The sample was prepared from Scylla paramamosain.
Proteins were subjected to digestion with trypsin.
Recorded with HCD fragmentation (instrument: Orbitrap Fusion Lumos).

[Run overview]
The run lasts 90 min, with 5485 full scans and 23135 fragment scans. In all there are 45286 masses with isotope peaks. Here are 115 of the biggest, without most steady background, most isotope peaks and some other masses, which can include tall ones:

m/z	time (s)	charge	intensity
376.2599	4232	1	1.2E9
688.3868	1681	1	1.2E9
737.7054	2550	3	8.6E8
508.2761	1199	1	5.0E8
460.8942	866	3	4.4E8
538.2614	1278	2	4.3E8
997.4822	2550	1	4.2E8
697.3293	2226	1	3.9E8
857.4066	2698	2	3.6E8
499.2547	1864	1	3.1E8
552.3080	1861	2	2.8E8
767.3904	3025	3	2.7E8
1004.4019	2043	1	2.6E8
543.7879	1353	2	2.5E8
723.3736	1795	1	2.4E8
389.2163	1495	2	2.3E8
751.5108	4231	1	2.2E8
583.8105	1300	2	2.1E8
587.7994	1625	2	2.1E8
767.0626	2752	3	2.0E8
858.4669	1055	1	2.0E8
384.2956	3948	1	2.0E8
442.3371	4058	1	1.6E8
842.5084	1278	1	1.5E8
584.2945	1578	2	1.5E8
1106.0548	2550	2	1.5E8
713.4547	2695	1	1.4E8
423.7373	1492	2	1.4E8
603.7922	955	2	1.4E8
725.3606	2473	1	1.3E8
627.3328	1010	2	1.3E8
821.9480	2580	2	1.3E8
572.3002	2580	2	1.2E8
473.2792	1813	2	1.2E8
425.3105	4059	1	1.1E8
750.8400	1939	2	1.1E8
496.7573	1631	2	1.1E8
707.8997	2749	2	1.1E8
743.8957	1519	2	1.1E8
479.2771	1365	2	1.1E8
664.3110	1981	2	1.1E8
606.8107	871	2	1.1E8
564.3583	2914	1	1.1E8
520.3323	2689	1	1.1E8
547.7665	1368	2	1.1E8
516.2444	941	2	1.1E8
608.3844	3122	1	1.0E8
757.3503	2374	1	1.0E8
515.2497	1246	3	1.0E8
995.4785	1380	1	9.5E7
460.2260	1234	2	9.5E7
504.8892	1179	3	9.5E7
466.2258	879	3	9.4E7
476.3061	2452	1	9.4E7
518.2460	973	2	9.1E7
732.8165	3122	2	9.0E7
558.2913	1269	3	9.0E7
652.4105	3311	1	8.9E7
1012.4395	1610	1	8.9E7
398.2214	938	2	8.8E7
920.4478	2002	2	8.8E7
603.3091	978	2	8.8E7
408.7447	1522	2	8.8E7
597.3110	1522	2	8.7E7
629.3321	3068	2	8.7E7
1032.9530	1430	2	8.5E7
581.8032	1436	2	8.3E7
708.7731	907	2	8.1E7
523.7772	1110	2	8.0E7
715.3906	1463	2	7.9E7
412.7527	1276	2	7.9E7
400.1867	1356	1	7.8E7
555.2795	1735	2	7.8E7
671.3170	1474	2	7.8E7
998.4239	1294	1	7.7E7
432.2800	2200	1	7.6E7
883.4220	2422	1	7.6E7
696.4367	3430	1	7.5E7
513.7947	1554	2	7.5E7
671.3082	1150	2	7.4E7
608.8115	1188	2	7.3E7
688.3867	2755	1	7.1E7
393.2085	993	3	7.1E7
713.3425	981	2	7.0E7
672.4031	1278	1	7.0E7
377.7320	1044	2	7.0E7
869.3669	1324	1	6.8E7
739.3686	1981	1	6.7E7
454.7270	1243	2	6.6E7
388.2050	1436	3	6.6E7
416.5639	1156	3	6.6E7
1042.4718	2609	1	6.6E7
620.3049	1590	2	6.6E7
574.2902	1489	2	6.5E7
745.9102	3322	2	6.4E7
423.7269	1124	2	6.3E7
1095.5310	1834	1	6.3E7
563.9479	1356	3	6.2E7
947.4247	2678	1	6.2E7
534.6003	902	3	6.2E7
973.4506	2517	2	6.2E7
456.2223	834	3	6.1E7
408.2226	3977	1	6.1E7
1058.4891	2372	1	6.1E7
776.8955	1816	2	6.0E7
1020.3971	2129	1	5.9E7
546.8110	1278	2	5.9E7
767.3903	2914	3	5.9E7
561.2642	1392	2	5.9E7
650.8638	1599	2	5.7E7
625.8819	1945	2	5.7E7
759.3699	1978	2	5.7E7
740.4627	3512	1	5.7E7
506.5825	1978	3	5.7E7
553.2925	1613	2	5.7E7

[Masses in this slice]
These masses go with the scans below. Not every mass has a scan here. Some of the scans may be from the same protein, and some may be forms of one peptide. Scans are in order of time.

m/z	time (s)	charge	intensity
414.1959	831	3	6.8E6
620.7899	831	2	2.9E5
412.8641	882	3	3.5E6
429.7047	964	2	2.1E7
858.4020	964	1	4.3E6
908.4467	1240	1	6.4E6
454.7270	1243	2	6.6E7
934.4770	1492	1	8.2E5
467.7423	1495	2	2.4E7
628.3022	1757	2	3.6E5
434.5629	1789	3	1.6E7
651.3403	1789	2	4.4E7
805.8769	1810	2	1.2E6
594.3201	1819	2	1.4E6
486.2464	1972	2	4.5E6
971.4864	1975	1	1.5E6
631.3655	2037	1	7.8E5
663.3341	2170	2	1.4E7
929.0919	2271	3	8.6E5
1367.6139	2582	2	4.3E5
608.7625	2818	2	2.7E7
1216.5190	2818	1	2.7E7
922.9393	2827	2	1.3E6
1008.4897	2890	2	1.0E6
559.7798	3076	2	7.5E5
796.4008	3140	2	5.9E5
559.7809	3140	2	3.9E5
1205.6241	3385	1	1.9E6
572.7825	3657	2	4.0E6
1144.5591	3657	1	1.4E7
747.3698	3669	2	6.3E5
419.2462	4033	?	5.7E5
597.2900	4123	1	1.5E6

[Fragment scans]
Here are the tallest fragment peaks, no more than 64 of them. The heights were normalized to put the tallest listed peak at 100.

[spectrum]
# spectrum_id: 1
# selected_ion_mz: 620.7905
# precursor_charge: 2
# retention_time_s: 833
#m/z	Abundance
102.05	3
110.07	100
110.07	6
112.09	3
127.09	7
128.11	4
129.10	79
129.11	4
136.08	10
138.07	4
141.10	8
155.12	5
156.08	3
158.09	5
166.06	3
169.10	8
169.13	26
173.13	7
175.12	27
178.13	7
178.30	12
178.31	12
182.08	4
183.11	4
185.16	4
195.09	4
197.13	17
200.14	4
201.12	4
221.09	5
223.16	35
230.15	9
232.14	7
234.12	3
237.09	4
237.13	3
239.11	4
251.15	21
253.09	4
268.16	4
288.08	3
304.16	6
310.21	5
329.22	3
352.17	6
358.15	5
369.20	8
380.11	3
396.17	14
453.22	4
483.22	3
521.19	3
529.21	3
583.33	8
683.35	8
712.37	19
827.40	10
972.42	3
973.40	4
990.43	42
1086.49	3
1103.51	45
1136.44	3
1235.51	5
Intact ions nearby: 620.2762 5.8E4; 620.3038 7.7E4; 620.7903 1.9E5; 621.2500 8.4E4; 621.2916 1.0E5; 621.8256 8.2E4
Best candidate: HLM(+31.99)DELTHGR - 0.90
Source protein: Cryptocyanin (O3P69_003805, A0AAW0UDB6)
Marked peaks: 175.12 y1, 232.14 y2, 369.20 y3, 583.33 y5, 712.37 y6, 827.40 y7, 990.43 y8, 1103.51 y9, 251.15 b2, 529.21 b4, 158.09 y1-NH3, 352.17 y3-NH3, 453.22 y4-NH3, 972.42 y8-H2O, 973.40 y8-NH3, 1086.49 y9-NH3, 396.17 b3-H2O, 223.16 a2, 195.09 internal HG, 239.11 internal TH, 521.19 internal LM(+31.99)DE, 102.05 Imm-E, 110.07 Imm-H, 112.09 Imm-R-NH3

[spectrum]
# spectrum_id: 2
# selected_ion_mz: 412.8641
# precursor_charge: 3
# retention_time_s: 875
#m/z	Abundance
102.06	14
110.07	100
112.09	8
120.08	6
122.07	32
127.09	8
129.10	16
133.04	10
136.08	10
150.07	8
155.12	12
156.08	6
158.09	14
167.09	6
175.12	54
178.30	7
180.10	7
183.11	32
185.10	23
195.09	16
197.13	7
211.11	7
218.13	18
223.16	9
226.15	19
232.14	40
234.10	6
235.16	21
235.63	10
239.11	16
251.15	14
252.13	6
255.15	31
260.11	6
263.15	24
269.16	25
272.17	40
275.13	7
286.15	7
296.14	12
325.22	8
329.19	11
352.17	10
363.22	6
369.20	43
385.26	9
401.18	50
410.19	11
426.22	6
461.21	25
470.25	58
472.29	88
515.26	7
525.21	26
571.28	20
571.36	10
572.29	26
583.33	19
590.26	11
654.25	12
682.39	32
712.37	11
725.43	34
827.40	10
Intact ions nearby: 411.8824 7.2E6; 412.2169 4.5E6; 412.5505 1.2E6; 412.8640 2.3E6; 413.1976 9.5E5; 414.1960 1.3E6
Best candidate: (+27.99)-HLMDELTHGR - 0.30
Source protein: Cryptocyanin (O3P69_003805, A0AAW0UDB6), if the peptide is right
Marked peaks: 175.12 y1, 232.14 y2, 369.20 y3, 185.10 y3²⁺, 470.25 y4, 235.63 y4²⁺, 583.33 y5, 712.37 y6, 827.40 y7, 410.19 b3, 525.21 b4, 654.25 b5, 158.09 y1-NH3, 352.17 y3-NH3, 251.15 a2, 296.14 internal THG, 102.06 Imm-E, 110.07 Imm-H, 112.09 Imm-R-NH3

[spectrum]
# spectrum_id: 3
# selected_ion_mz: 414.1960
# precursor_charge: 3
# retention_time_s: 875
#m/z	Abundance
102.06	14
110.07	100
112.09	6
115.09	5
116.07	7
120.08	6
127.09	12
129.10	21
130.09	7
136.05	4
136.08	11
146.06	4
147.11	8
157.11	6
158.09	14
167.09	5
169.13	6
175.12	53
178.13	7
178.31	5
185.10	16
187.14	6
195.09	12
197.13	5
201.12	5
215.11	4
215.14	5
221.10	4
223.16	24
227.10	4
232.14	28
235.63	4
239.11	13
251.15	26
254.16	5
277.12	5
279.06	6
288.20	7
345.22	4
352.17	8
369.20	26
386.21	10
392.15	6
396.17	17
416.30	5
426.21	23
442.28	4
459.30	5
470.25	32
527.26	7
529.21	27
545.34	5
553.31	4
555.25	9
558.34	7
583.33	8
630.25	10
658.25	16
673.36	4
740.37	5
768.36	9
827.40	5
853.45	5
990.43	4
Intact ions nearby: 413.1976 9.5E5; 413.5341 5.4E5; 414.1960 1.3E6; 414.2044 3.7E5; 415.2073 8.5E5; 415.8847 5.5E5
Same neutral mass as scan 1, in a different charge state. Shared peaks include that scan's b2, b4, y1, y2, y3, y5, y7 and y8.
Best candidate: HLM(+31.99)DELTHGR - 0.90
Source protein: Cryptocyanin (O3P69_003805, A0AAW0UDB6)
Marked peaks: 175.12 y1, 232.14 y2, 369.20 y3, 185.10 y3²⁺, 470.25 y4, 235.63 y4²⁺, 583.33 y5, 827.40 y7, 990.43 y8, 251.15 b2, 529.21 b4, 658.25 b5, 157.11 y1-H2O, 158.09 y1-NH3, 215.11 y2-NH3, 352.17 y3-NH3, 396.17 b3-H2O, 223.16 a2, 630.25 a5, 167.09 internal HG-CO, 187.14 internal LT-CO, 195.09 internal HG, 197.13 internal LT-H2O, 215.14 internal LT, 221.10 internal TH-H2O, 239.11 internal TH, 277.12 internal LM(+31.99), 279.06 internal M(+31.99)D, 392.15 internal LM(+31.99)D, 102.06 Imm-E, 110.07 Imm-H, 112.09 Imm-R-NH3

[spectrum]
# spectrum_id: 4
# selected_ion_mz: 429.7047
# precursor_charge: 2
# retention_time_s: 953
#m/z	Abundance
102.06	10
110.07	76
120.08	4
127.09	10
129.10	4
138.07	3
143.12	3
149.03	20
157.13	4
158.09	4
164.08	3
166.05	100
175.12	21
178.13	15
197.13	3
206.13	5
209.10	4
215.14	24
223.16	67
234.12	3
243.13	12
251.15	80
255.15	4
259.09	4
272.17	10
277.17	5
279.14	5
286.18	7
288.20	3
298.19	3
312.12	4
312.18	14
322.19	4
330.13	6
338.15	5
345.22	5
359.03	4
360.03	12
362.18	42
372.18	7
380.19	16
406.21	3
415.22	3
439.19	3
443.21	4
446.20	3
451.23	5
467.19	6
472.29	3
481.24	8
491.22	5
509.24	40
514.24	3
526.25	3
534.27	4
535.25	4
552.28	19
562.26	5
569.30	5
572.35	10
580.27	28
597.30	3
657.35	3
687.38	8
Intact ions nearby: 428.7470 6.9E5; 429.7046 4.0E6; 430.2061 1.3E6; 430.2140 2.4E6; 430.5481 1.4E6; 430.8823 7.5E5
Best candidate: HLEEAIM(+15.99) - 0.98
Source protein: Cryptocyanin (O3P69_003805, A0AAW0UDB6)
Marked peaks: 166.05 y1, 279.14 y2, 251.15 b2, 380.19 b3, 509.24 b4, 580.27 b5, 215.14 y2-CH4SO, 286.18 y3-CH4SO, 415.22 y4-CH4SO, 657.35 y6-CH4SO, 362.18 b3-H2O, 491.22 b4-H2O, 562.26 b5-H2O, 223.16 a2, 481.24 a4, 552.28 a5, 243.13 internal LE, 259.09 internal EE, 312.12 internal EEA-H2O, 330.13 internal EEA, 372.18 internal LEE, 443.21 internal LEEA, 102.06 Imm-E, 110.07 Imm-H

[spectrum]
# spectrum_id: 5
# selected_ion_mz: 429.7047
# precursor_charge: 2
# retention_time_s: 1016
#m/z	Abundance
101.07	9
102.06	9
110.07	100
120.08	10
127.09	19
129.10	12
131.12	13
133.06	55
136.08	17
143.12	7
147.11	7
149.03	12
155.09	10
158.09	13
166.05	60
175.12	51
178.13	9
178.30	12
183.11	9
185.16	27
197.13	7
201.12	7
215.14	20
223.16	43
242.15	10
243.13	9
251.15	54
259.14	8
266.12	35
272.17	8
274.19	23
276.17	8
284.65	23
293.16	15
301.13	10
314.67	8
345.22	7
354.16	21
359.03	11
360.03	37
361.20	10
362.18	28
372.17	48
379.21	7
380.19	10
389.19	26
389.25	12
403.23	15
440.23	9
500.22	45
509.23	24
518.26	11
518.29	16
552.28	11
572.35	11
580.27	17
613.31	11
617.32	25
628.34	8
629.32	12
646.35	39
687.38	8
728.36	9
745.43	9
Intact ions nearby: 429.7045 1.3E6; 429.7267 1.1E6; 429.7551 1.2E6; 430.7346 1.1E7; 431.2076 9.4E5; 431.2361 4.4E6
The same precursor as scan 4. The peaks in common include scan 4's b2, b3, b4, b5 and y1.
Best candidate: HLEEAIM(+15.99) - 0.98
Source protein: Cryptocyanin (O3P69_003805, A0AAW0UDB6)
Marked peaks: 166.05 y1, 251.15 b2, 380.19 b3, 509.23 b4, 580.27 b5, 215.14 y2-CH4SO, 362.18 b3-H2O, 223.16 a2, 552.28 a5, 102.06 Imm-E, 110.07 Imm-H

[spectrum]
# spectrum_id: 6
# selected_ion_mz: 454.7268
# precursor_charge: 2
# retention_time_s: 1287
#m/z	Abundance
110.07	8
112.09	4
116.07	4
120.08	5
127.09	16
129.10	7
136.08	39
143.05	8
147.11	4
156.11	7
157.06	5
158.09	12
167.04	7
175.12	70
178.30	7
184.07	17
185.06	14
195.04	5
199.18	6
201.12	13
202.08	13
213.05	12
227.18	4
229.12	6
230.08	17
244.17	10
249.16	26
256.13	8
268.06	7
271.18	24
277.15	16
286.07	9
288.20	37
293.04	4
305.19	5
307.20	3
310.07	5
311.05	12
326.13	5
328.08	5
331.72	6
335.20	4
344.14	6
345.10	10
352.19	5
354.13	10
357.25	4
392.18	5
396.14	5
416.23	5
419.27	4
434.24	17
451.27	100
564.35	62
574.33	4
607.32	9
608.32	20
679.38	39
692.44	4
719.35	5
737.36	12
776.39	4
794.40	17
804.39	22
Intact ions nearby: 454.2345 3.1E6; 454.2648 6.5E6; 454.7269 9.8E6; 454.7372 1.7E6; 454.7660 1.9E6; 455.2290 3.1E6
Best candidate: NDDIYLR - 0.99
Source protein: a variant or close relative of Cryptocyanin (O3P69_003805, A0AAW0UDB6)
Marked peaks: 175.12 y1, 288.20 y2, 451.27 y3, 564.35 y4, 679.38 y5, 794.40 y6, 230.08 b2, 345.10 b3, 158.09 y1-NH3, 271.18 y2-NH3, 434.24 y3-NH3, 776.39 y6-H2O, 213.05 b2-NH3, 328.08 b3-NH3, 202.08 a2, 201.12 internal DI-CO, 229.12 internal DI, 249.16 internal IY-CO, 277.15 internal IY, 344.14 internal DDI, 392.18 internal DIY, 112.09 Imm-R-NH3, 136.08 Imm-Y

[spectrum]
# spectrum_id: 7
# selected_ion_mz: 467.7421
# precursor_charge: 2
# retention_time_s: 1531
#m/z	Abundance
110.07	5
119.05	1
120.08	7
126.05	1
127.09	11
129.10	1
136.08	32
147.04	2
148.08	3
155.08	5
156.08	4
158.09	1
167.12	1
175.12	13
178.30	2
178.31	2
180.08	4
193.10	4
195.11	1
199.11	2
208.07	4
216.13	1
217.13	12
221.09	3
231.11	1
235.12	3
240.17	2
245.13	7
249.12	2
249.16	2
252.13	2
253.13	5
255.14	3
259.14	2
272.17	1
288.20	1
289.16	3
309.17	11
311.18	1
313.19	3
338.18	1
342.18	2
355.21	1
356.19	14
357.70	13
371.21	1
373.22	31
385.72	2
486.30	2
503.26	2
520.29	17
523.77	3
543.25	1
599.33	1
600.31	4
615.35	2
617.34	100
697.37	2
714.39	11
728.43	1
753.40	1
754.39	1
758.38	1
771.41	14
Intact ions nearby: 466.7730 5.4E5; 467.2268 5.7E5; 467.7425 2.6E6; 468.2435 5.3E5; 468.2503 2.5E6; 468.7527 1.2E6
Best candidate: YGPPFPTR - 0.99
Source protein: a variant or close relative of Cryptocyanin (O3P69_003805, A0AAW0UDB6)
Marked peaks: 175.12 y1, 373.22 y3, 520.29 y4, 617.34 y5, 309.17 y5²⁺, 714.39 y6, 357.70 y6²⁺, 771.41 y7, 221.09 b2, 158.09 y1-NH3, 259.14 y2-NH3, 355.21 y3-H2O, 356.19 y3-NH3, 503.26 y4-NH3, 252.13 y4-NH3²⁺, 599.33 y5-H2O, 600.31 y5-NH3, 697.37 y6-NH3, 753.40 y7-H2O, 754.39 y7-NH3, 193.10 a2, 127.09 internal GP-CO, 155.08 internal GP, 167.12 internal PP-CO, 195.11 internal PP, 199.11 internal PT, 217.13 internal PF-CO, 245.13 internal PF, 342.18 internal PPF, 120.08 Imm-F, 136.08 Imm-Y

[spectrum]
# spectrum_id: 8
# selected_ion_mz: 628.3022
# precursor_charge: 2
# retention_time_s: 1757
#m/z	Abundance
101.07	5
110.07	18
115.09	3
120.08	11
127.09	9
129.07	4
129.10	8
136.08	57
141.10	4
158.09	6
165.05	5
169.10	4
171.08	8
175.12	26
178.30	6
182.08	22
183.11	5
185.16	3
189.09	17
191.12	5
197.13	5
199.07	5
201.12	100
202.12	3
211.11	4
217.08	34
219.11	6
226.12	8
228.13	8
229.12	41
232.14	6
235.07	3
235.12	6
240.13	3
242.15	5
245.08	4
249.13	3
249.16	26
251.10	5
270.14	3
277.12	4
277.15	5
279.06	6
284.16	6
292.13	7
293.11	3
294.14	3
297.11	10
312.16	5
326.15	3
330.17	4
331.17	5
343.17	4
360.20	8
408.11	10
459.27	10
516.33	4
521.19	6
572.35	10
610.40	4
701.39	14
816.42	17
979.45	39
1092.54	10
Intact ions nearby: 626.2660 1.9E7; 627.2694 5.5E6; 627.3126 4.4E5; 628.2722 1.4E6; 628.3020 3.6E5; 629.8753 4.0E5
Best candidate: YLM(+31.99)DELVQGR - 0.90
Source protein: a variant or close relative of Cryptocyanin (O3P69_003805, A0AAW0UDB6)
Marked peaks: 175.12 y1, 232.14 y2, 360.20 y3, 459.27 y4, 572.35 y5, 701.39 y6, 816.42 y7, 979.45 y8, 1092.54 y9, 277.15 b2, 158.09 y1-NH3, 343.17 y3-NH3, 249.16 a2, 408.11 internal M(+31.99)DE, 521.19 internal LM(+31.99)DE, 101.07 Imm-Q, 136.08 Imm-Y

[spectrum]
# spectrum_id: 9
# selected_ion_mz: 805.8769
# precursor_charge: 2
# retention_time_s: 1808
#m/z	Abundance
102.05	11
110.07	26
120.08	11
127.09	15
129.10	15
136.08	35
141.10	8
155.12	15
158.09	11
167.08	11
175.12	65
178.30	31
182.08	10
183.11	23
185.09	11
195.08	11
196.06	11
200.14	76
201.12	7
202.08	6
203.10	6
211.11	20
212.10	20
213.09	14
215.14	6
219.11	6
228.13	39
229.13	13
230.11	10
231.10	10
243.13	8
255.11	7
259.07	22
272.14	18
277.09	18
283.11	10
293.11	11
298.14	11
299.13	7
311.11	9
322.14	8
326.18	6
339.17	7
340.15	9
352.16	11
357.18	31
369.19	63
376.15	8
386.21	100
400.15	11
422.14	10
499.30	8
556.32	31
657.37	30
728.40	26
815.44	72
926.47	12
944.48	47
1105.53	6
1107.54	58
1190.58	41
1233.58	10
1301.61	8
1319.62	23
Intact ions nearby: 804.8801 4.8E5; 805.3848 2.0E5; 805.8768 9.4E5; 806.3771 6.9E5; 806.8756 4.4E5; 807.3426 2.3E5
Best candidate: NLEM(+15.99)YESATGIPNR - 0.99
Source protein: a variant or close relative of Cryptocyanin (O3P69_003805, A0AAW0UDB6)
Marked peaks: 175.12 y1, 386.21 y3, 499.30 y4, 556.32 y5, 657.37 y6, 728.40 y7, 815.44 y8, 944.48 y9, 1107.54 y10, 228.13 b2, 357.18 b3, 158.09 y1-NH3, 272.14 y2-NH3, 369.19 y3-NH3, 926.47 y9-H2O, 1190.58 y11-CH4SO, 1319.62 y12-CH4SO, 211.11 b2-NH3, 339.17 b3-H2O, 340.15 b3-NH3, 200.14 a2, 212.10 internal PN, 215.14 internal LE-CO, 230.11 internal ATG, 243.13 internal LE, 259.07 internal EM(+15.99)-H2O, 277.09 internal EM(+15.99), 283.11 internal M(+15.99)Y-CO, 293.11 internal YE, 311.11 internal M(+15.99)Y, 102.05 Imm-E, 136.08 Imm-Y

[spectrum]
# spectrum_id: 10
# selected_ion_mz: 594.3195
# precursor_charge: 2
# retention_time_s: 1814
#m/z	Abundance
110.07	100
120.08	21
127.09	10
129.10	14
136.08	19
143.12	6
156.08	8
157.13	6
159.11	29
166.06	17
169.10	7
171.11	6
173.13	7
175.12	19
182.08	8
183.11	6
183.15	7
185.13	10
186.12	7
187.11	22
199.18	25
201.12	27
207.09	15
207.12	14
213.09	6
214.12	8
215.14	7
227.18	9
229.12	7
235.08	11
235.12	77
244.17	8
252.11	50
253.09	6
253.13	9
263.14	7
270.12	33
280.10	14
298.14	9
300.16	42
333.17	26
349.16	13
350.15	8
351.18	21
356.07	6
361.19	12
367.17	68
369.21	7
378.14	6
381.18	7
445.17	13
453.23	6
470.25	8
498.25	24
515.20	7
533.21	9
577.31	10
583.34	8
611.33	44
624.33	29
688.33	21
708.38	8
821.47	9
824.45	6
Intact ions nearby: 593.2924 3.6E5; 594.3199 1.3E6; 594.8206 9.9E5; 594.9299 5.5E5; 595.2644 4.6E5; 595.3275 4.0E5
Best candidate: HNVFIPIPHN - 0.99
Source protein: a variant or close relative of Cryptocyanin (O3P69_003805, A0AAW0UDB6)
Marked peaks: 270.12 y2, 367.17 y3, 577.31 y5, 252.11 b2, 351.18 b3, 498.25 b4, 611.33 b5, 708.38 b6, 821.47 b7, 253.09 y2-NH3, 349.16 y3-H2O, 350.15 y3-NH3, 235.08 b2-NH3, 333.17 b3-H2O, 470.25 a4, 583.34 a5, 186.12 internal NV-CO, 207.12 internal PH-CO, 214.12 internal NV, 235.12 internal PH, 361.19 internal NVF, 110.07 Imm-H, 120.08 Imm-F

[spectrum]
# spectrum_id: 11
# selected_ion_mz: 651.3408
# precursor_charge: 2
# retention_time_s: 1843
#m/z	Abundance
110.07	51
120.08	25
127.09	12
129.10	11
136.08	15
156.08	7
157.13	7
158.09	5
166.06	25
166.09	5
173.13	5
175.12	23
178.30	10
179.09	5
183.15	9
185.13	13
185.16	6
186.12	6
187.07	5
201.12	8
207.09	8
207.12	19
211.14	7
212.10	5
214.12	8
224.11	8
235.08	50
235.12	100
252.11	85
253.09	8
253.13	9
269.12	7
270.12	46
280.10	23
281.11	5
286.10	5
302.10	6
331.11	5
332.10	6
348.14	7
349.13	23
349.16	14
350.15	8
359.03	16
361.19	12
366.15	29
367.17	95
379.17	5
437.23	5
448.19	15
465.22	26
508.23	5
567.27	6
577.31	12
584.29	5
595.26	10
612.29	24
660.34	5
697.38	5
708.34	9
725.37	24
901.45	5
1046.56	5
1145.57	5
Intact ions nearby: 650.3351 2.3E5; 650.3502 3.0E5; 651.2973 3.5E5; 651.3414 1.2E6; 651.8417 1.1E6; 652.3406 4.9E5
Relative to scan 10, this peptide measures about 114.04 Da heavier. Recurring here: that scan's y2, y3 and y5. Shifted by that mass: that scan's b2 to 366.15 (b3 here), b3 to 465.22 (b4 here), b4 to 612.29 (b5 here), b5 to 725.37 (b6 here).
Best candidate: NHNVFIPIPHN - 0.99
Source protein: a variant or close relative of Cryptocyanin (O3P69_003805, A0AAW0UDB6)
Marked peaks: 270.12 y2, 367.17 y3, 577.31 y5, 252.11 b2, 366.15 b3, 465.22 b4, 612.29 b5, 725.37 b6, 253.09 y2-NH3, 349.16 y3-H2O, 350.15 y3-NH3, 235.08 b2-NH3, 348.14 b3-H2O, 349.13 b3-NH3, 448.19 b4-NH3, 595.26 b5-NH3, 708.34 b6-NH3, 224.11 a2, 437.23 a4, 584.29 a5, 697.38 a6, 183.15 internal IP-CO, 186.12 internal NV-CO, 207.12 internal PH-CO, 211.14 internal IP, 214.12 internal NV, 235.12 internal PH, 361.19 internal NVF, 110.07 Imm-H, 120.08 Imm-F

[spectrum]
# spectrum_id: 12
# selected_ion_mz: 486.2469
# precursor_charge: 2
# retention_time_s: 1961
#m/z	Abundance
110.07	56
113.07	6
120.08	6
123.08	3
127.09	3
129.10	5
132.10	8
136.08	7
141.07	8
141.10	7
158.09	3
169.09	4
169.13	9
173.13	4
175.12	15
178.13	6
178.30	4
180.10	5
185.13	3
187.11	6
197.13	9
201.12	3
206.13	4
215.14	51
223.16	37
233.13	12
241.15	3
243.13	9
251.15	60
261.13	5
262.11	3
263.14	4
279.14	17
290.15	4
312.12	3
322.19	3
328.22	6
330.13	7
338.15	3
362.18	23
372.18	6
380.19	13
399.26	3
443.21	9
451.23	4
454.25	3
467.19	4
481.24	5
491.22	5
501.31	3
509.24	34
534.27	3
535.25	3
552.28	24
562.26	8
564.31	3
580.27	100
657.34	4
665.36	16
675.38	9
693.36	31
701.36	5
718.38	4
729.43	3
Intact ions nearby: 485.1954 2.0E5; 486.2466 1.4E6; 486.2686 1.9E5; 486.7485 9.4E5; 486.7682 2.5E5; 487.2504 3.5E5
Relative to scan 4, the neutral mass is about 113.08 Da heavier. Shared peaks include scan 4's b2, b3, b4 and b5. Shifted by that mass: that scan's y1 to 279.14 (y2 here).
Best candidate: HLEEAIM(+15.99)L - 0.99
Source protein: Cryptocyanin (O3P69_003805, A0AAW0UDB6)
Marked peaks: 132.10 y1, 279.14 y2, 251.15 b2, 380.19 b3, 509.24 b4, 580.27 b5, 693.36 b6, 215.14 y2-CH4SO, 261.13 y2-H2O, 328.22 y3-CH4SO, 399.26 y4-CH4SO, 657.34 y6-CH4SO, 362.18 b3-H2O, 491.22 b4-H2O, 562.26 b5-H2O, 223.16 a2, 481.24 a4, 552.28 a5, 665.36 a6, 454.25 prec-CH4SO²⁺, 185.13 internal AI, 243.13 internal LE, 312.12 internal EEA-H2O, 330.13 internal EEA, 372.18 internal LEE, 443.21 internal LEEA, 110.07 Imm-H

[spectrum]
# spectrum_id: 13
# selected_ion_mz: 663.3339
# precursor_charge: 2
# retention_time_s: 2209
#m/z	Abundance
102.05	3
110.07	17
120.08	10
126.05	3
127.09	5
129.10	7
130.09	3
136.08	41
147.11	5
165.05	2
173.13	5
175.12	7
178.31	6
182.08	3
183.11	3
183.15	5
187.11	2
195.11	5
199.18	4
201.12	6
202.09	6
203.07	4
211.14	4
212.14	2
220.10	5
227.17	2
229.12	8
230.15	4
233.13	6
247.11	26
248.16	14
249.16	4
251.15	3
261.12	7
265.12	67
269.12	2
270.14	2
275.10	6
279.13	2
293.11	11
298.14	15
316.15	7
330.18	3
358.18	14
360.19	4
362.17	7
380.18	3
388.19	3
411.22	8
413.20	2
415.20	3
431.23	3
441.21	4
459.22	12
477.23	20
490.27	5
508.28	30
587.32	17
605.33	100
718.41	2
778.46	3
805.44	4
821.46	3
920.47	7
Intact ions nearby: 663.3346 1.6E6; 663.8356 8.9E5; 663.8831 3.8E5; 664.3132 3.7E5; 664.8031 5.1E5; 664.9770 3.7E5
Best candidate: EYIDSLPPYTK - 0.99
Source protein: a variant or close relative of Cryptocyanin (O3P69_003805, A0AAW0UDB6)
Marked peaks: 147.11 y1, 248.16 y2, 411.22 y3, 508.28 y4, 605.33 y5, 718.41 y6, 805.44 y7, 920.47 y8, 293.11 b2, 129.10 y1-H2O, 130.09 y1-NH3, 230.15 y2-H2O, 490.27 y4-H2O, 587.32 y5-H2O, 275.10 b2-H2O, 388.19 b3-H2O, 102.05 a1, 265.12 a2, 173.13 internal SL-CO, 183.11 internal SL-H2O, 183.15 internal LP-CO, 195.11 internal PP, 201.12 internal SL, 203.07 internal DS, 211.14 internal LP, 229.12 internal ID, 233.13 internal PY-CO, 261.12 internal PY, 298.14 internal IDS-H2O, 316.15 internal IDS, 358.18 internal PPY, 362.17 internal PYT, 413.20 internal DSLP, 459.22 internal PPYT, 136.08 Imm-Y

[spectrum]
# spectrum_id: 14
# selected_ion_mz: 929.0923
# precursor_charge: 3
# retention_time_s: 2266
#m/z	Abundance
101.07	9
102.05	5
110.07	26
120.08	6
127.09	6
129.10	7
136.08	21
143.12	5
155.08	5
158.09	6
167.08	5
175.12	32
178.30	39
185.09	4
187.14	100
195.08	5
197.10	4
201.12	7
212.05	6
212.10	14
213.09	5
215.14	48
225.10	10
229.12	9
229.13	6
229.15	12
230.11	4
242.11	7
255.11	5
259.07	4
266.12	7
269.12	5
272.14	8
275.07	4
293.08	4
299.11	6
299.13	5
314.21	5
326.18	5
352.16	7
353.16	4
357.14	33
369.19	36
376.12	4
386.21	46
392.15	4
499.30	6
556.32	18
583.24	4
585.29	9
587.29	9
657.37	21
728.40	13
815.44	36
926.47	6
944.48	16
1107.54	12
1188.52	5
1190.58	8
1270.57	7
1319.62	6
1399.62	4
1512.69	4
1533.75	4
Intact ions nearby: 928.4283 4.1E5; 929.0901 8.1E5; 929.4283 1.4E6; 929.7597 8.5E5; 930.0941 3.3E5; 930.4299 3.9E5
Best candidate: TLVEM(+15.99)TESHQTLEM(+31.99)YESATGIPNR - 0.90
Source protein: a variant or close relative of Cryptocyanin (O3P69_003805, A0AAW0UDB6)
Marked peaks: 175.12 y1, 386.21 y3, 499.30 y4, 556.32 y5, 657.37 y6, 728.40 y7, 815.44 y8, 944.48 y9, 1107.54 y10, 1270.57 y11, 1399.62 y12, 1512.69 y13, 215.14 b2, 314.21 b3, 158.09 y1-NH3, 272.14 y2-NH3, 369.19 y3-NH3, 926.47 y9-H2O, 187.14 a2, 197.10 internal SH-CO, 201.12 internal VE-CO, 212.10 internal PN, 225.10 internal SH, 229.12 internal VE, 230.11 internal QT, 266.12 internal HQ, 275.07 internal EM(+31.99)-H2O, 293.08 internal EM(+31.99), 353.16 internal SHQ, 101.07 Imm-Q, 102.05 Imm-E, 110.07 Imm-H, 136.08 Imm-Y

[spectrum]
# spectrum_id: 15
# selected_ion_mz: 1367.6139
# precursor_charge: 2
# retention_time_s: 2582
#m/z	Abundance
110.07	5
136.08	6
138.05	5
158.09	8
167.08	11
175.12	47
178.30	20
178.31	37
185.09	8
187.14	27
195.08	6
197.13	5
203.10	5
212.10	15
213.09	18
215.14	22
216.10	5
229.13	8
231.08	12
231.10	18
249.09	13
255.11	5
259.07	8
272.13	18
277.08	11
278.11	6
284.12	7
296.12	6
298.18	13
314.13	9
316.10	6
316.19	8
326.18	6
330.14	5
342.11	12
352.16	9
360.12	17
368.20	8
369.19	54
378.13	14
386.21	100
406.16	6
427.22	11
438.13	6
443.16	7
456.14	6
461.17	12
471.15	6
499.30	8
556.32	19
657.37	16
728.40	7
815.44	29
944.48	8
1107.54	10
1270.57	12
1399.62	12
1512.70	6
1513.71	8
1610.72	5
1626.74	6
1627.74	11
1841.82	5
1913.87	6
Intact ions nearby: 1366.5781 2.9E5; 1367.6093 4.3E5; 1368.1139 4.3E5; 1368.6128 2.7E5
Compared with scan 9, the neutral mass is about 1123.47 Da heavier. Recurring here: scan 9's y3, y4, y5, y6, y7, y8, y9 and y10.
Best candidate: TLTEM(+15.99)TEASQNLEM(+31.99)YESATGIPNR - 0.90
Source protein: a variant or close relative of Cryptocyanin (O3P69_003805, A0AAW0UDB6)
Marked peaks: 175.12 y1, 386.21 y3, 499.30 y4, 556.32 y5, 657.37 y6, 728.40 y7, 815.44 y8, 944.48 y9, 1107.54 y10, 1270.57 y11, 1399.62 y12, 1512.70 y13, 1626.74 y14, 1841.82 y16, 215.14 b2, 316.19 b3, 158.09 y1-NH3, 272.13 y2-NH3, 368.20 y3-H2O, 369.19 y3-NH3, 197.13 b2-H2O, 298.18 b3-H2O, 427.22 b4-H2O, 187.14 a2, 203.10 internal TE-CO, 212.10 internal PN, 213.09 internal TE-H2O, 216.10 internal SQ, 231.08 internal M(+15.99)T-H2O, 231.10 internal TE, 249.09 internal M(+15.99)T, 259.07 internal EM(+15.99)-H2O, 277.08 internal EM(+15.99), 330.14 internal SQN, 360.12 internal TEM(+15.99)-H2O, 378.13 internal TEM(+15.99), 406.16 internal LEM(+31.99), 438.13 internal EM(+31.99)Y-H2O, 456.14 internal EM(+31.99)Y, 136.08 Imm-Y, 1513.71 y13 M+1, 1627.74 y14 M+1

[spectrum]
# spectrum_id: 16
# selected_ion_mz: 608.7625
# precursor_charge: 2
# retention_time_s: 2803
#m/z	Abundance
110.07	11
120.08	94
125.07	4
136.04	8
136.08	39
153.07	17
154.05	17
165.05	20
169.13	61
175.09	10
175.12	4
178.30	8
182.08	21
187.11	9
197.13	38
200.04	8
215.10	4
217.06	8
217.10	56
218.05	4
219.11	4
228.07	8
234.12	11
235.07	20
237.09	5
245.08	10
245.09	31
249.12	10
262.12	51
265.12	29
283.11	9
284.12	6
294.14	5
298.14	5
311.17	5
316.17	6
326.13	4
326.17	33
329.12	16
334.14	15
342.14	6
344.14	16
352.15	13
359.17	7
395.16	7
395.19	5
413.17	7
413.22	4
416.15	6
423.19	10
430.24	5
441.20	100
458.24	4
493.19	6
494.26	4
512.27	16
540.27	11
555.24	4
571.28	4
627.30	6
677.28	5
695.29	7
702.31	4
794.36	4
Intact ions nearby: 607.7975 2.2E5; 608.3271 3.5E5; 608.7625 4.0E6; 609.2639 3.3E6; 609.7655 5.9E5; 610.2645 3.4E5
Best candidate: FNPVEDVSM(+15.99)Y - 0.99
Source protein: a variant or close relative of Cryptocyanin (O3P69_003805, A0AAW0UDB6)
Marked peaks: 182.08 y1, 329.12 y2, 416.15 y3, 262.12 b2, 359.17 b3, 458.24 b4, 702.31 b6, 265.12 y2-CH4SO, 352.15 y3-CH4SO, 695.29 y6-CH4SO, 794.36 y7-CH4SO, 245.09 b2-NH3, 342.14 b3-NH3, 234.12 a2, 430.24 a4, 311.17 internal NPV, 326.13 internal VED-H2O, 326.17 internal PVE, 344.14 internal VED, 441.20 internal PVED, 540.27 internal PVEDV, 627.30 internal PVEDVS, 120.08 Imm-F, 136.08 Imm-Y

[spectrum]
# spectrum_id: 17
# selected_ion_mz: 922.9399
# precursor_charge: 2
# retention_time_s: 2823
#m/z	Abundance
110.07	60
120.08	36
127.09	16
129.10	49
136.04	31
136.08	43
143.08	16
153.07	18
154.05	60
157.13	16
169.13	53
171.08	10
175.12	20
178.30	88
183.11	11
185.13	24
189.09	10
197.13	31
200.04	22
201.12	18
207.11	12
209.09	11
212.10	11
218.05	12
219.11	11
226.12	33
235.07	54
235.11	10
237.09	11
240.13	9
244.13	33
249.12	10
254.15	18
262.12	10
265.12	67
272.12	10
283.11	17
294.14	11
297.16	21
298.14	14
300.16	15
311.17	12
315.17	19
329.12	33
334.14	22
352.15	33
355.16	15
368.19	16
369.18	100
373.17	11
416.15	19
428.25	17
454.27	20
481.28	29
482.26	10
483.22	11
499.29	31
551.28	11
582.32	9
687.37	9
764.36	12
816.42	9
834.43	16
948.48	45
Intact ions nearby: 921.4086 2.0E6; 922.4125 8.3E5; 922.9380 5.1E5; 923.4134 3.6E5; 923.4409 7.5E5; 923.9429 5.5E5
Best candidate: LADKATSFNPVGDISM(+15.99)Y - 0.99
Source protein: Cryptocyanin (O3P69_003805, A0AAW0UDB6)
Marked peaks: 329.12 y2, 416.15 y3, 185.13 b2, 300.16 b3, 428.25 b4, 499.29 b5, 687.37 b7, 834.43 b8, 948.48 b9, 265.12 y2-CH4SO, 352.15 y3-CH4SO, 764.36 y14-H2O²⁺, 481.28 b5-H2O, 482.26 b5-NH3, 582.32 b6-H2O, 816.42 b8-H2O, 157.13 a2, 254.15 internal PVG, 272.12 internal VGD, 311.17 internal NPV, 315.17 internal ADK, 368.19 internal NPVG, 369.18 internal PVGD, 373.17 internal GDIS, 120.08 Imm-F, 136.08 Imm-Y

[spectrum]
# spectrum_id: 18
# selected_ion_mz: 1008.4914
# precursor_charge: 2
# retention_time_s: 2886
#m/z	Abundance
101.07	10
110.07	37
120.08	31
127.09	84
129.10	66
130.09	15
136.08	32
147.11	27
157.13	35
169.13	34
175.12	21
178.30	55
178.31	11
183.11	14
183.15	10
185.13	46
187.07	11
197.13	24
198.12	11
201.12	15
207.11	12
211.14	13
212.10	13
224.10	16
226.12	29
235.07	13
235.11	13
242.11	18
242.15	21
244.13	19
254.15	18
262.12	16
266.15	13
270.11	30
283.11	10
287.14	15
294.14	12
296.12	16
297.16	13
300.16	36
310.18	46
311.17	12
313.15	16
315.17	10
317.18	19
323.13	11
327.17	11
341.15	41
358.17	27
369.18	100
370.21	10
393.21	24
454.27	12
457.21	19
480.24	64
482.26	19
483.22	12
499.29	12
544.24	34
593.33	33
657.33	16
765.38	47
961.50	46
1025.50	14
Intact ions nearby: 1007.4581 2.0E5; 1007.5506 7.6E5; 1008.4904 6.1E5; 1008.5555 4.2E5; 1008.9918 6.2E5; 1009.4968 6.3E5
Best candidate: no confident match

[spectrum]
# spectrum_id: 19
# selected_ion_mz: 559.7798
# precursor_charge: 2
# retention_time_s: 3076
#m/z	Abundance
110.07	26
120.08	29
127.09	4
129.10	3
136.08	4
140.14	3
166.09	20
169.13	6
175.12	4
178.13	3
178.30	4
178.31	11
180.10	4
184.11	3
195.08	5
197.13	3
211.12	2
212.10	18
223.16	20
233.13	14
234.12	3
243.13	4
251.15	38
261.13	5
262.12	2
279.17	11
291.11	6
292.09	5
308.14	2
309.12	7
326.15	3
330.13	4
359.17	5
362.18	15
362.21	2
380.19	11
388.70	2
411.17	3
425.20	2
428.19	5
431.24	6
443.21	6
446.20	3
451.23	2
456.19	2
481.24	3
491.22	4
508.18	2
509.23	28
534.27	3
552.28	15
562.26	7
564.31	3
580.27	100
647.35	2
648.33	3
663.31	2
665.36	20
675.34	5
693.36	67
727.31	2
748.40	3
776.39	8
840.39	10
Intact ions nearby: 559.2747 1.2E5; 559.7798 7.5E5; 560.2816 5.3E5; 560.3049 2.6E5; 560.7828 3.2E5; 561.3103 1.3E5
Compared with scan 12, this peptide measures about 147.07 Da heavier. Recurring here: scan 12's b2, b3, b4, b5 and b6. Moved by the same mass: that scan's y1 to 279.17 (y2 here).
Best candidate: HLEEAIM(+15.99)LF - 0.99
Source protein: Cryptocyanin (O3P69_003805, A0AAW0UDB6)
Marked peaks: 166.09 y1, 279.17 y2, 251.15 b2, 380.19 b3, 509.23 b4, 580.27 b5, 693.36 b6, 840.39 b7, 362.21 y3-CH4SO, 362.18 b3-H2O, 491.22 b4-H2O, 562.26 b5-H2O, 675.34 b6-H2O, 776.39 b7-CH4SO, 223.16 a2, 481.24 a4, 552.28 a5, 665.36 a6, 233.13 internal IM(+15.99)-CO, 243.13 internal LE, 261.13 internal IM(+15.99), 330.13 internal EEA, 443.21 internal LEEA, 110.07 Imm-H, 120.08 Imm-F

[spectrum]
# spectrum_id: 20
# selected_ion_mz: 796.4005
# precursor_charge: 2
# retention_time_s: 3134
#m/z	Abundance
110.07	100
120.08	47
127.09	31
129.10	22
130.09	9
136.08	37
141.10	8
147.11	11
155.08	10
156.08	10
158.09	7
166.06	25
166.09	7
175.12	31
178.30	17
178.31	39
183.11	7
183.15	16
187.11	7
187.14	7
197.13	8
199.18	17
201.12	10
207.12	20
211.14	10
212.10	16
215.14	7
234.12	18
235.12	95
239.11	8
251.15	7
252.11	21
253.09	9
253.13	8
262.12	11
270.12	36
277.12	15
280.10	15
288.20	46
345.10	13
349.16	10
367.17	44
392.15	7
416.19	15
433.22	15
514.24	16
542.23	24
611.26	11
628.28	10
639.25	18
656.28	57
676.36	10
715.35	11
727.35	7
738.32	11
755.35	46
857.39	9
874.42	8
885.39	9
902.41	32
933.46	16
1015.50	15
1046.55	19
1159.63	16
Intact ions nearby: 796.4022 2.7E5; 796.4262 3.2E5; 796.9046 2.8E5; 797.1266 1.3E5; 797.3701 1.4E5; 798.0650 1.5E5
Against scan 11, this peptide measures about 290.12 Da heavier. Shared peaks include that scan's y2 and y3. Shifted by that mass: scan 11's b2 to 542.23 (b4 here), b3 to 656.28 (b5 here), b4 to 755.35 (b6 here), b5 to 902.41 (b7 here), b6 to 1015.50 (b8 here).
Best candidate: (+27.99)-VYNHNVFIPIPHN - 0.55
Source protein: a variant or close relative of Cryptocyanin (O3P69_003805, A0AAW0UDB6), if the peptide is right
Marked peaks: 270.12 y2, 367.17 y3, 542.23 b4, 656.28 b5, 755.35 b6, 902.41 b7, 1015.50 b8, 252.11 y2-H2O, 253.09 y2-NH3, 349.16 y3-H2O, 639.25 b5-NH3, 738.32 b6-NH3, 885.39 b7-NH3, 514.24 a4, 628.28 a5, 727.35 a6, 874.42 a7, 110.07 Imm-H, 120.08 Imm-F, 136.08 Imm-Y

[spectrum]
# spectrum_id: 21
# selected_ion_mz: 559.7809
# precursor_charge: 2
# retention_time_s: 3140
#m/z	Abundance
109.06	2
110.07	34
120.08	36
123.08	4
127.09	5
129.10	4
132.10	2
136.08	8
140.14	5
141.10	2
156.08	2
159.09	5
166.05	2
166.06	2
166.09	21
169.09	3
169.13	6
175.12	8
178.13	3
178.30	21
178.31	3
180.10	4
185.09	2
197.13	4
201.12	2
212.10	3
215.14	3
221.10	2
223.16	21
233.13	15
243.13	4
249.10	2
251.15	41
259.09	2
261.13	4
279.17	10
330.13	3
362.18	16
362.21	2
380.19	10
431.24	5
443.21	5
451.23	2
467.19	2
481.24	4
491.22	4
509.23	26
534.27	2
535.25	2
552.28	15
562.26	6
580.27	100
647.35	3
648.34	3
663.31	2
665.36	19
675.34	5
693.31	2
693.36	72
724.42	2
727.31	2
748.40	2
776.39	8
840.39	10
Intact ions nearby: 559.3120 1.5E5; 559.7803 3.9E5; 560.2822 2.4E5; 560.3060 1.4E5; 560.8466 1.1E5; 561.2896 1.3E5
The same precursor as scan 19. The peaks in common include scan 19's b2, b3, b4, b5, b6, b7, y1 and y2.
Best candidate: HLEEAIM(+15.99)LF - 0.99
Source protein: Cryptocyanin (O3P69_003805, A0AAW0UDB6)
Marked peaks: 166.09 y1, 279.17 y2, 251.15 b2, 380.19 b3, 509.23 b4, 580.27 b5, 693.36 b6, 840.39 b7, 362.21 y3-CH4SO, 362.18 b3-H2O, 491.22 b4-H2O, 562.26 b5-H2O, 675.34 b6-H2O, 776.39 b7-CH4SO, 223.16 a2, 481.24 a4, 552.28 a5, 665.36 a6, 215.14 internal LE-CO, 233.13 internal IM(+15.99)-CO, 243.13 internal LE, 259.09 internal EE, 261.13 internal IM(+15.99), 330.13 internal EEA, 443.21 internal LEEA, 110.07 Imm-H, 120.08 Imm-F

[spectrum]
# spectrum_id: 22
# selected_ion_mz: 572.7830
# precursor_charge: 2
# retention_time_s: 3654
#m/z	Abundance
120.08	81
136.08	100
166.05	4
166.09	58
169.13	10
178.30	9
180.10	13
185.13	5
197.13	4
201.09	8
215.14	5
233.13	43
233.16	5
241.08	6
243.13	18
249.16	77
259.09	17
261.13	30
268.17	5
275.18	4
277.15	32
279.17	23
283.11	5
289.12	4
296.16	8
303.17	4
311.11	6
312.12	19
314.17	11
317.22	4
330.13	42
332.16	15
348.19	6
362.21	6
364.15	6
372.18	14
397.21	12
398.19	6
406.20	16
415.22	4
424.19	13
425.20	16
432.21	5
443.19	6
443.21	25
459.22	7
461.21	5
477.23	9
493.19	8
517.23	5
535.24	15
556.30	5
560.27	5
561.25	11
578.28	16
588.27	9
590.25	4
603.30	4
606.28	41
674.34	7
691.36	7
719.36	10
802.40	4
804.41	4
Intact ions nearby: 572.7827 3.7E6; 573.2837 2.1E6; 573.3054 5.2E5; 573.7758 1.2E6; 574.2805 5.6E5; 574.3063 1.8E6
Best candidate: YLEEAIM(+15.99)LF - 0.99
Source protein: a variant or close relative of Cryptocyanin (O3P69_003805, A0AAW0UDB6)
Marked peaks: 166.09 y1, 279.17 y2, 277.15 b2, 406.20 b3, 535.24 b4, 606.28 b5, 719.36 b6, 362.21 y3-CH4SO, 804.41 y7-CH4SO, 517.23 b4-H2O, 588.27 b5-H2O, 802.40 b7-CH4SO, 249.16 a2, 578.28 a5, 691.36 a6, 185.13 internal AI, 201.09 internal EA, 215.14 internal LE-CO, 233.13 internal IM(+15.99)-CO, 241.08 internal EE-H2O, 243.13 internal LE, 259.09 internal EE, 261.13 internal IM(+15.99), 296.16 internal EAI-H2O, 312.12 internal EEA-H2O, 314.17 internal EAI, 330.13 internal EEA, 332.16 internal AIM(+15.99), 372.18 internal LEE, 443.21 internal LEEA, 461.21 internal EAIM(+15.99), 120.08 Imm-F, 136.08 Imm-Y

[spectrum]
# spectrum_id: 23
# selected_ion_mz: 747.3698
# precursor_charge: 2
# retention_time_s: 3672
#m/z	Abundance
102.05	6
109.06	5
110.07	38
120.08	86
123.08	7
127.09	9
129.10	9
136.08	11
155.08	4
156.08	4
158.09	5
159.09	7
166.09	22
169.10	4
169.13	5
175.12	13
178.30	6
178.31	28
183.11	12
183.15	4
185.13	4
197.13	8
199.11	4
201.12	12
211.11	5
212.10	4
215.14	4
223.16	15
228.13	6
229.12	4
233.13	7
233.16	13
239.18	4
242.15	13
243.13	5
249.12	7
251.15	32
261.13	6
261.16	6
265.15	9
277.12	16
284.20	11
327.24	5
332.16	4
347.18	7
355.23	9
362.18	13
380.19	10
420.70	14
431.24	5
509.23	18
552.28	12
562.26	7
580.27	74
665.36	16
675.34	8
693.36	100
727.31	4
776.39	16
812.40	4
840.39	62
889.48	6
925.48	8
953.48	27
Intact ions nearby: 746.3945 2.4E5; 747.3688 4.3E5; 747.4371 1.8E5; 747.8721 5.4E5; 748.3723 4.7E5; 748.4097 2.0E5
Against scan 21, this peptide measures about 375.18 Da heavier. Shared peaks include that scan's b2, b3, b4, b5, b6, b7 and y1.
Best candidate: HLEEAIM(+15.99)LFEVF - 0.99
Source protein: Cryptocyanin (O3P69_003805, A0AAW0UDB6)
Marked peaks: 166.09 y1, 265.15 y2, 251.15 b2, 380.19 b3, 509.23 b4, 580.27 b5, 693.36 b6, 347.18 b6²⁺, 840.39 b7, 420.70 b7²⁺, 953.48 b8, 362.18 b3-H2O, 562.26 b5-H2O, 675.34 b6-H2O, 776.39 b7-CH4SO, 889.48 b8-CH4SO, 223.16 a2, 552.28 a5, 665.36 a6, 812.40 a7, 925.48 a8, 185.13 internal AI, 201.12 internal EV-CO, 211.11 internal EV-H2O, 215.14 internal LE-CO, 229.12 internal EV, 233.13 internal IM(+15.99)-CO, 233.16 internal LF-CO, 243.13 internal LE, 249.12 internal FE-CO, 261.13 internal IM(+15.99), 261.16 internal LF, 277.12 internal FE, 332.16 internal AIM(+15.99), 102.05 Imm-E, 110.07 Imm-H, 120.08 Imm-F

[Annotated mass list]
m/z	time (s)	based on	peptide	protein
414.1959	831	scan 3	HLM(+31.99)DELTHGR	Cryptocyanin (A0AAW0UDB6)
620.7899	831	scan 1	HLM(+31.99)DELTHGR	Cryptocyanin (A0AAW0UDB6)
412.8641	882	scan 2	(+27.99)-HLMDELTHGR (only a guess)	Cryptocyanin (A0AAW0UDB6), if the peptide is right
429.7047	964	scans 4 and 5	HLEEAIM(+15.99)	Cryptocyanin (A0AAW0UDB6)
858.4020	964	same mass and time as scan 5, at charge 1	HLEEAIM(+15.99)	Cryptocyanin (A0AAW0UDB6)
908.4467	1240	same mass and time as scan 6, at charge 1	NDDIYLR	a variant or close relative of Cryptocyanin (A0AAW0UDB6)
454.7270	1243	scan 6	NDDIYLR	a variant or close relative of Cryptocyanin (A0AAW0UDB6)
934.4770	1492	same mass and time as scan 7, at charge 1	YGPPFPTR	a variant or close relative of Cryptocyanin (A0AAW0UDB6)
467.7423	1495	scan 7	YGPPFPTR	a variant or close relative of Cryptocyanin (A0AAW0UDB6)
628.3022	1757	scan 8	YLM(+31.99)DELVQGR	a variant or close relative of Cryptocyanin (A0AAW0UDB6)
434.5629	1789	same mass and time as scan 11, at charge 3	NHNVFIPIPHN	a variant or close relative of Cryptocyanin (A0AAW0UDB6)
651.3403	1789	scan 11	NHNVFIPIPHN	a variant or close relative of Cryptocyanin (A0AAW0UDB6)
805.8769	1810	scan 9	NLEM(+15.99)YESATGIPNR	a variant or close relative of Cryptocyanin (A0AAW0UDB6)
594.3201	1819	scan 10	HNVFIPIPHN	a variant or close relative of Cryptocyanin (A0AAW0UDB6)
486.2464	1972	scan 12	HLEEAIM(+15.99)L	Cryptocyanin (A0AAW0UDB6)
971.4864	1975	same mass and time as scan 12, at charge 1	HLEEAIM(+15.99)L	Cryptocyanin (A0AAW0UDB6)
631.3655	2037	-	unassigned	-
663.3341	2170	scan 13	EYIDSLPPYTK	a variant or close relative of Cryptocyanin (A0AAW0UDB6)
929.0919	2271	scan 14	TLVEM(+15.99)TESHQTLEM(+31.99)YESATGIPNR	a variant or close relative of Cryptocyanin (A0AAW0UDB6)
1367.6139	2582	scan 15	TLTEM(+15.99)TEASQNLEM(+31.99)YESATGIPNR	a variant or close relative of Cryptocyanin (A0AAW0UDB6)
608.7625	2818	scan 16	FNPVEDVSM(+15.99)Y	a variant or close relative of Cryptocyanin (A0AAW0UDB6)
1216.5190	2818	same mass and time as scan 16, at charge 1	FNPVEDVSM(+15.99)Y	a variant or close relative of Cryptocyanin (A0AAW0UDB6)
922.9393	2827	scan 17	LADKATSFNPVGDISM(+15.99)Y	Cryptocyanin (A0AAW0UDB6)
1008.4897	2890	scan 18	unassigned	-
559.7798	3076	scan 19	HLEEAIM(+15.99)LF	Cryptocyanin (A0AAW0UDB6)
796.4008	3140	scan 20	(+27.99)-VYNHNVFIPIPHN (uncertain)	a variant or close relative of Cryptocyanin (A0AAW0UDB6), if the peptide is right
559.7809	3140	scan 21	HLEEAIM(+15.99)LF	Cryptocyanin (A0AAW0UDB6)
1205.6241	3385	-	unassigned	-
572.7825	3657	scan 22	YLEEAIM(+15.99)LF	a variant or close relative of Cryptocyanin (A0AAW0UDB6)
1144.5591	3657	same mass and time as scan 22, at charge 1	YLEEAIM(+15.99)LF	a variant or close relative of Cryptocyanin (A0AAW0UDB6)
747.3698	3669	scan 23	HLEEAIM(+15.99)LFEVF	Cryptocyanin (A0AAW0UDB6)
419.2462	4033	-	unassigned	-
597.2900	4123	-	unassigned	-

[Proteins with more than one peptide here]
- Scans 1, 3, 4, 5, 6, 7, 8, 9, 10, 11, 12, 13, 14, 15, 16, 17, 19, 21, 22 and 23: 17 peptides of Cryptocyanin (O3P69_003805, A0AAW0UDB6) or of its close relatives. Scans 2 and 20 may belong here too.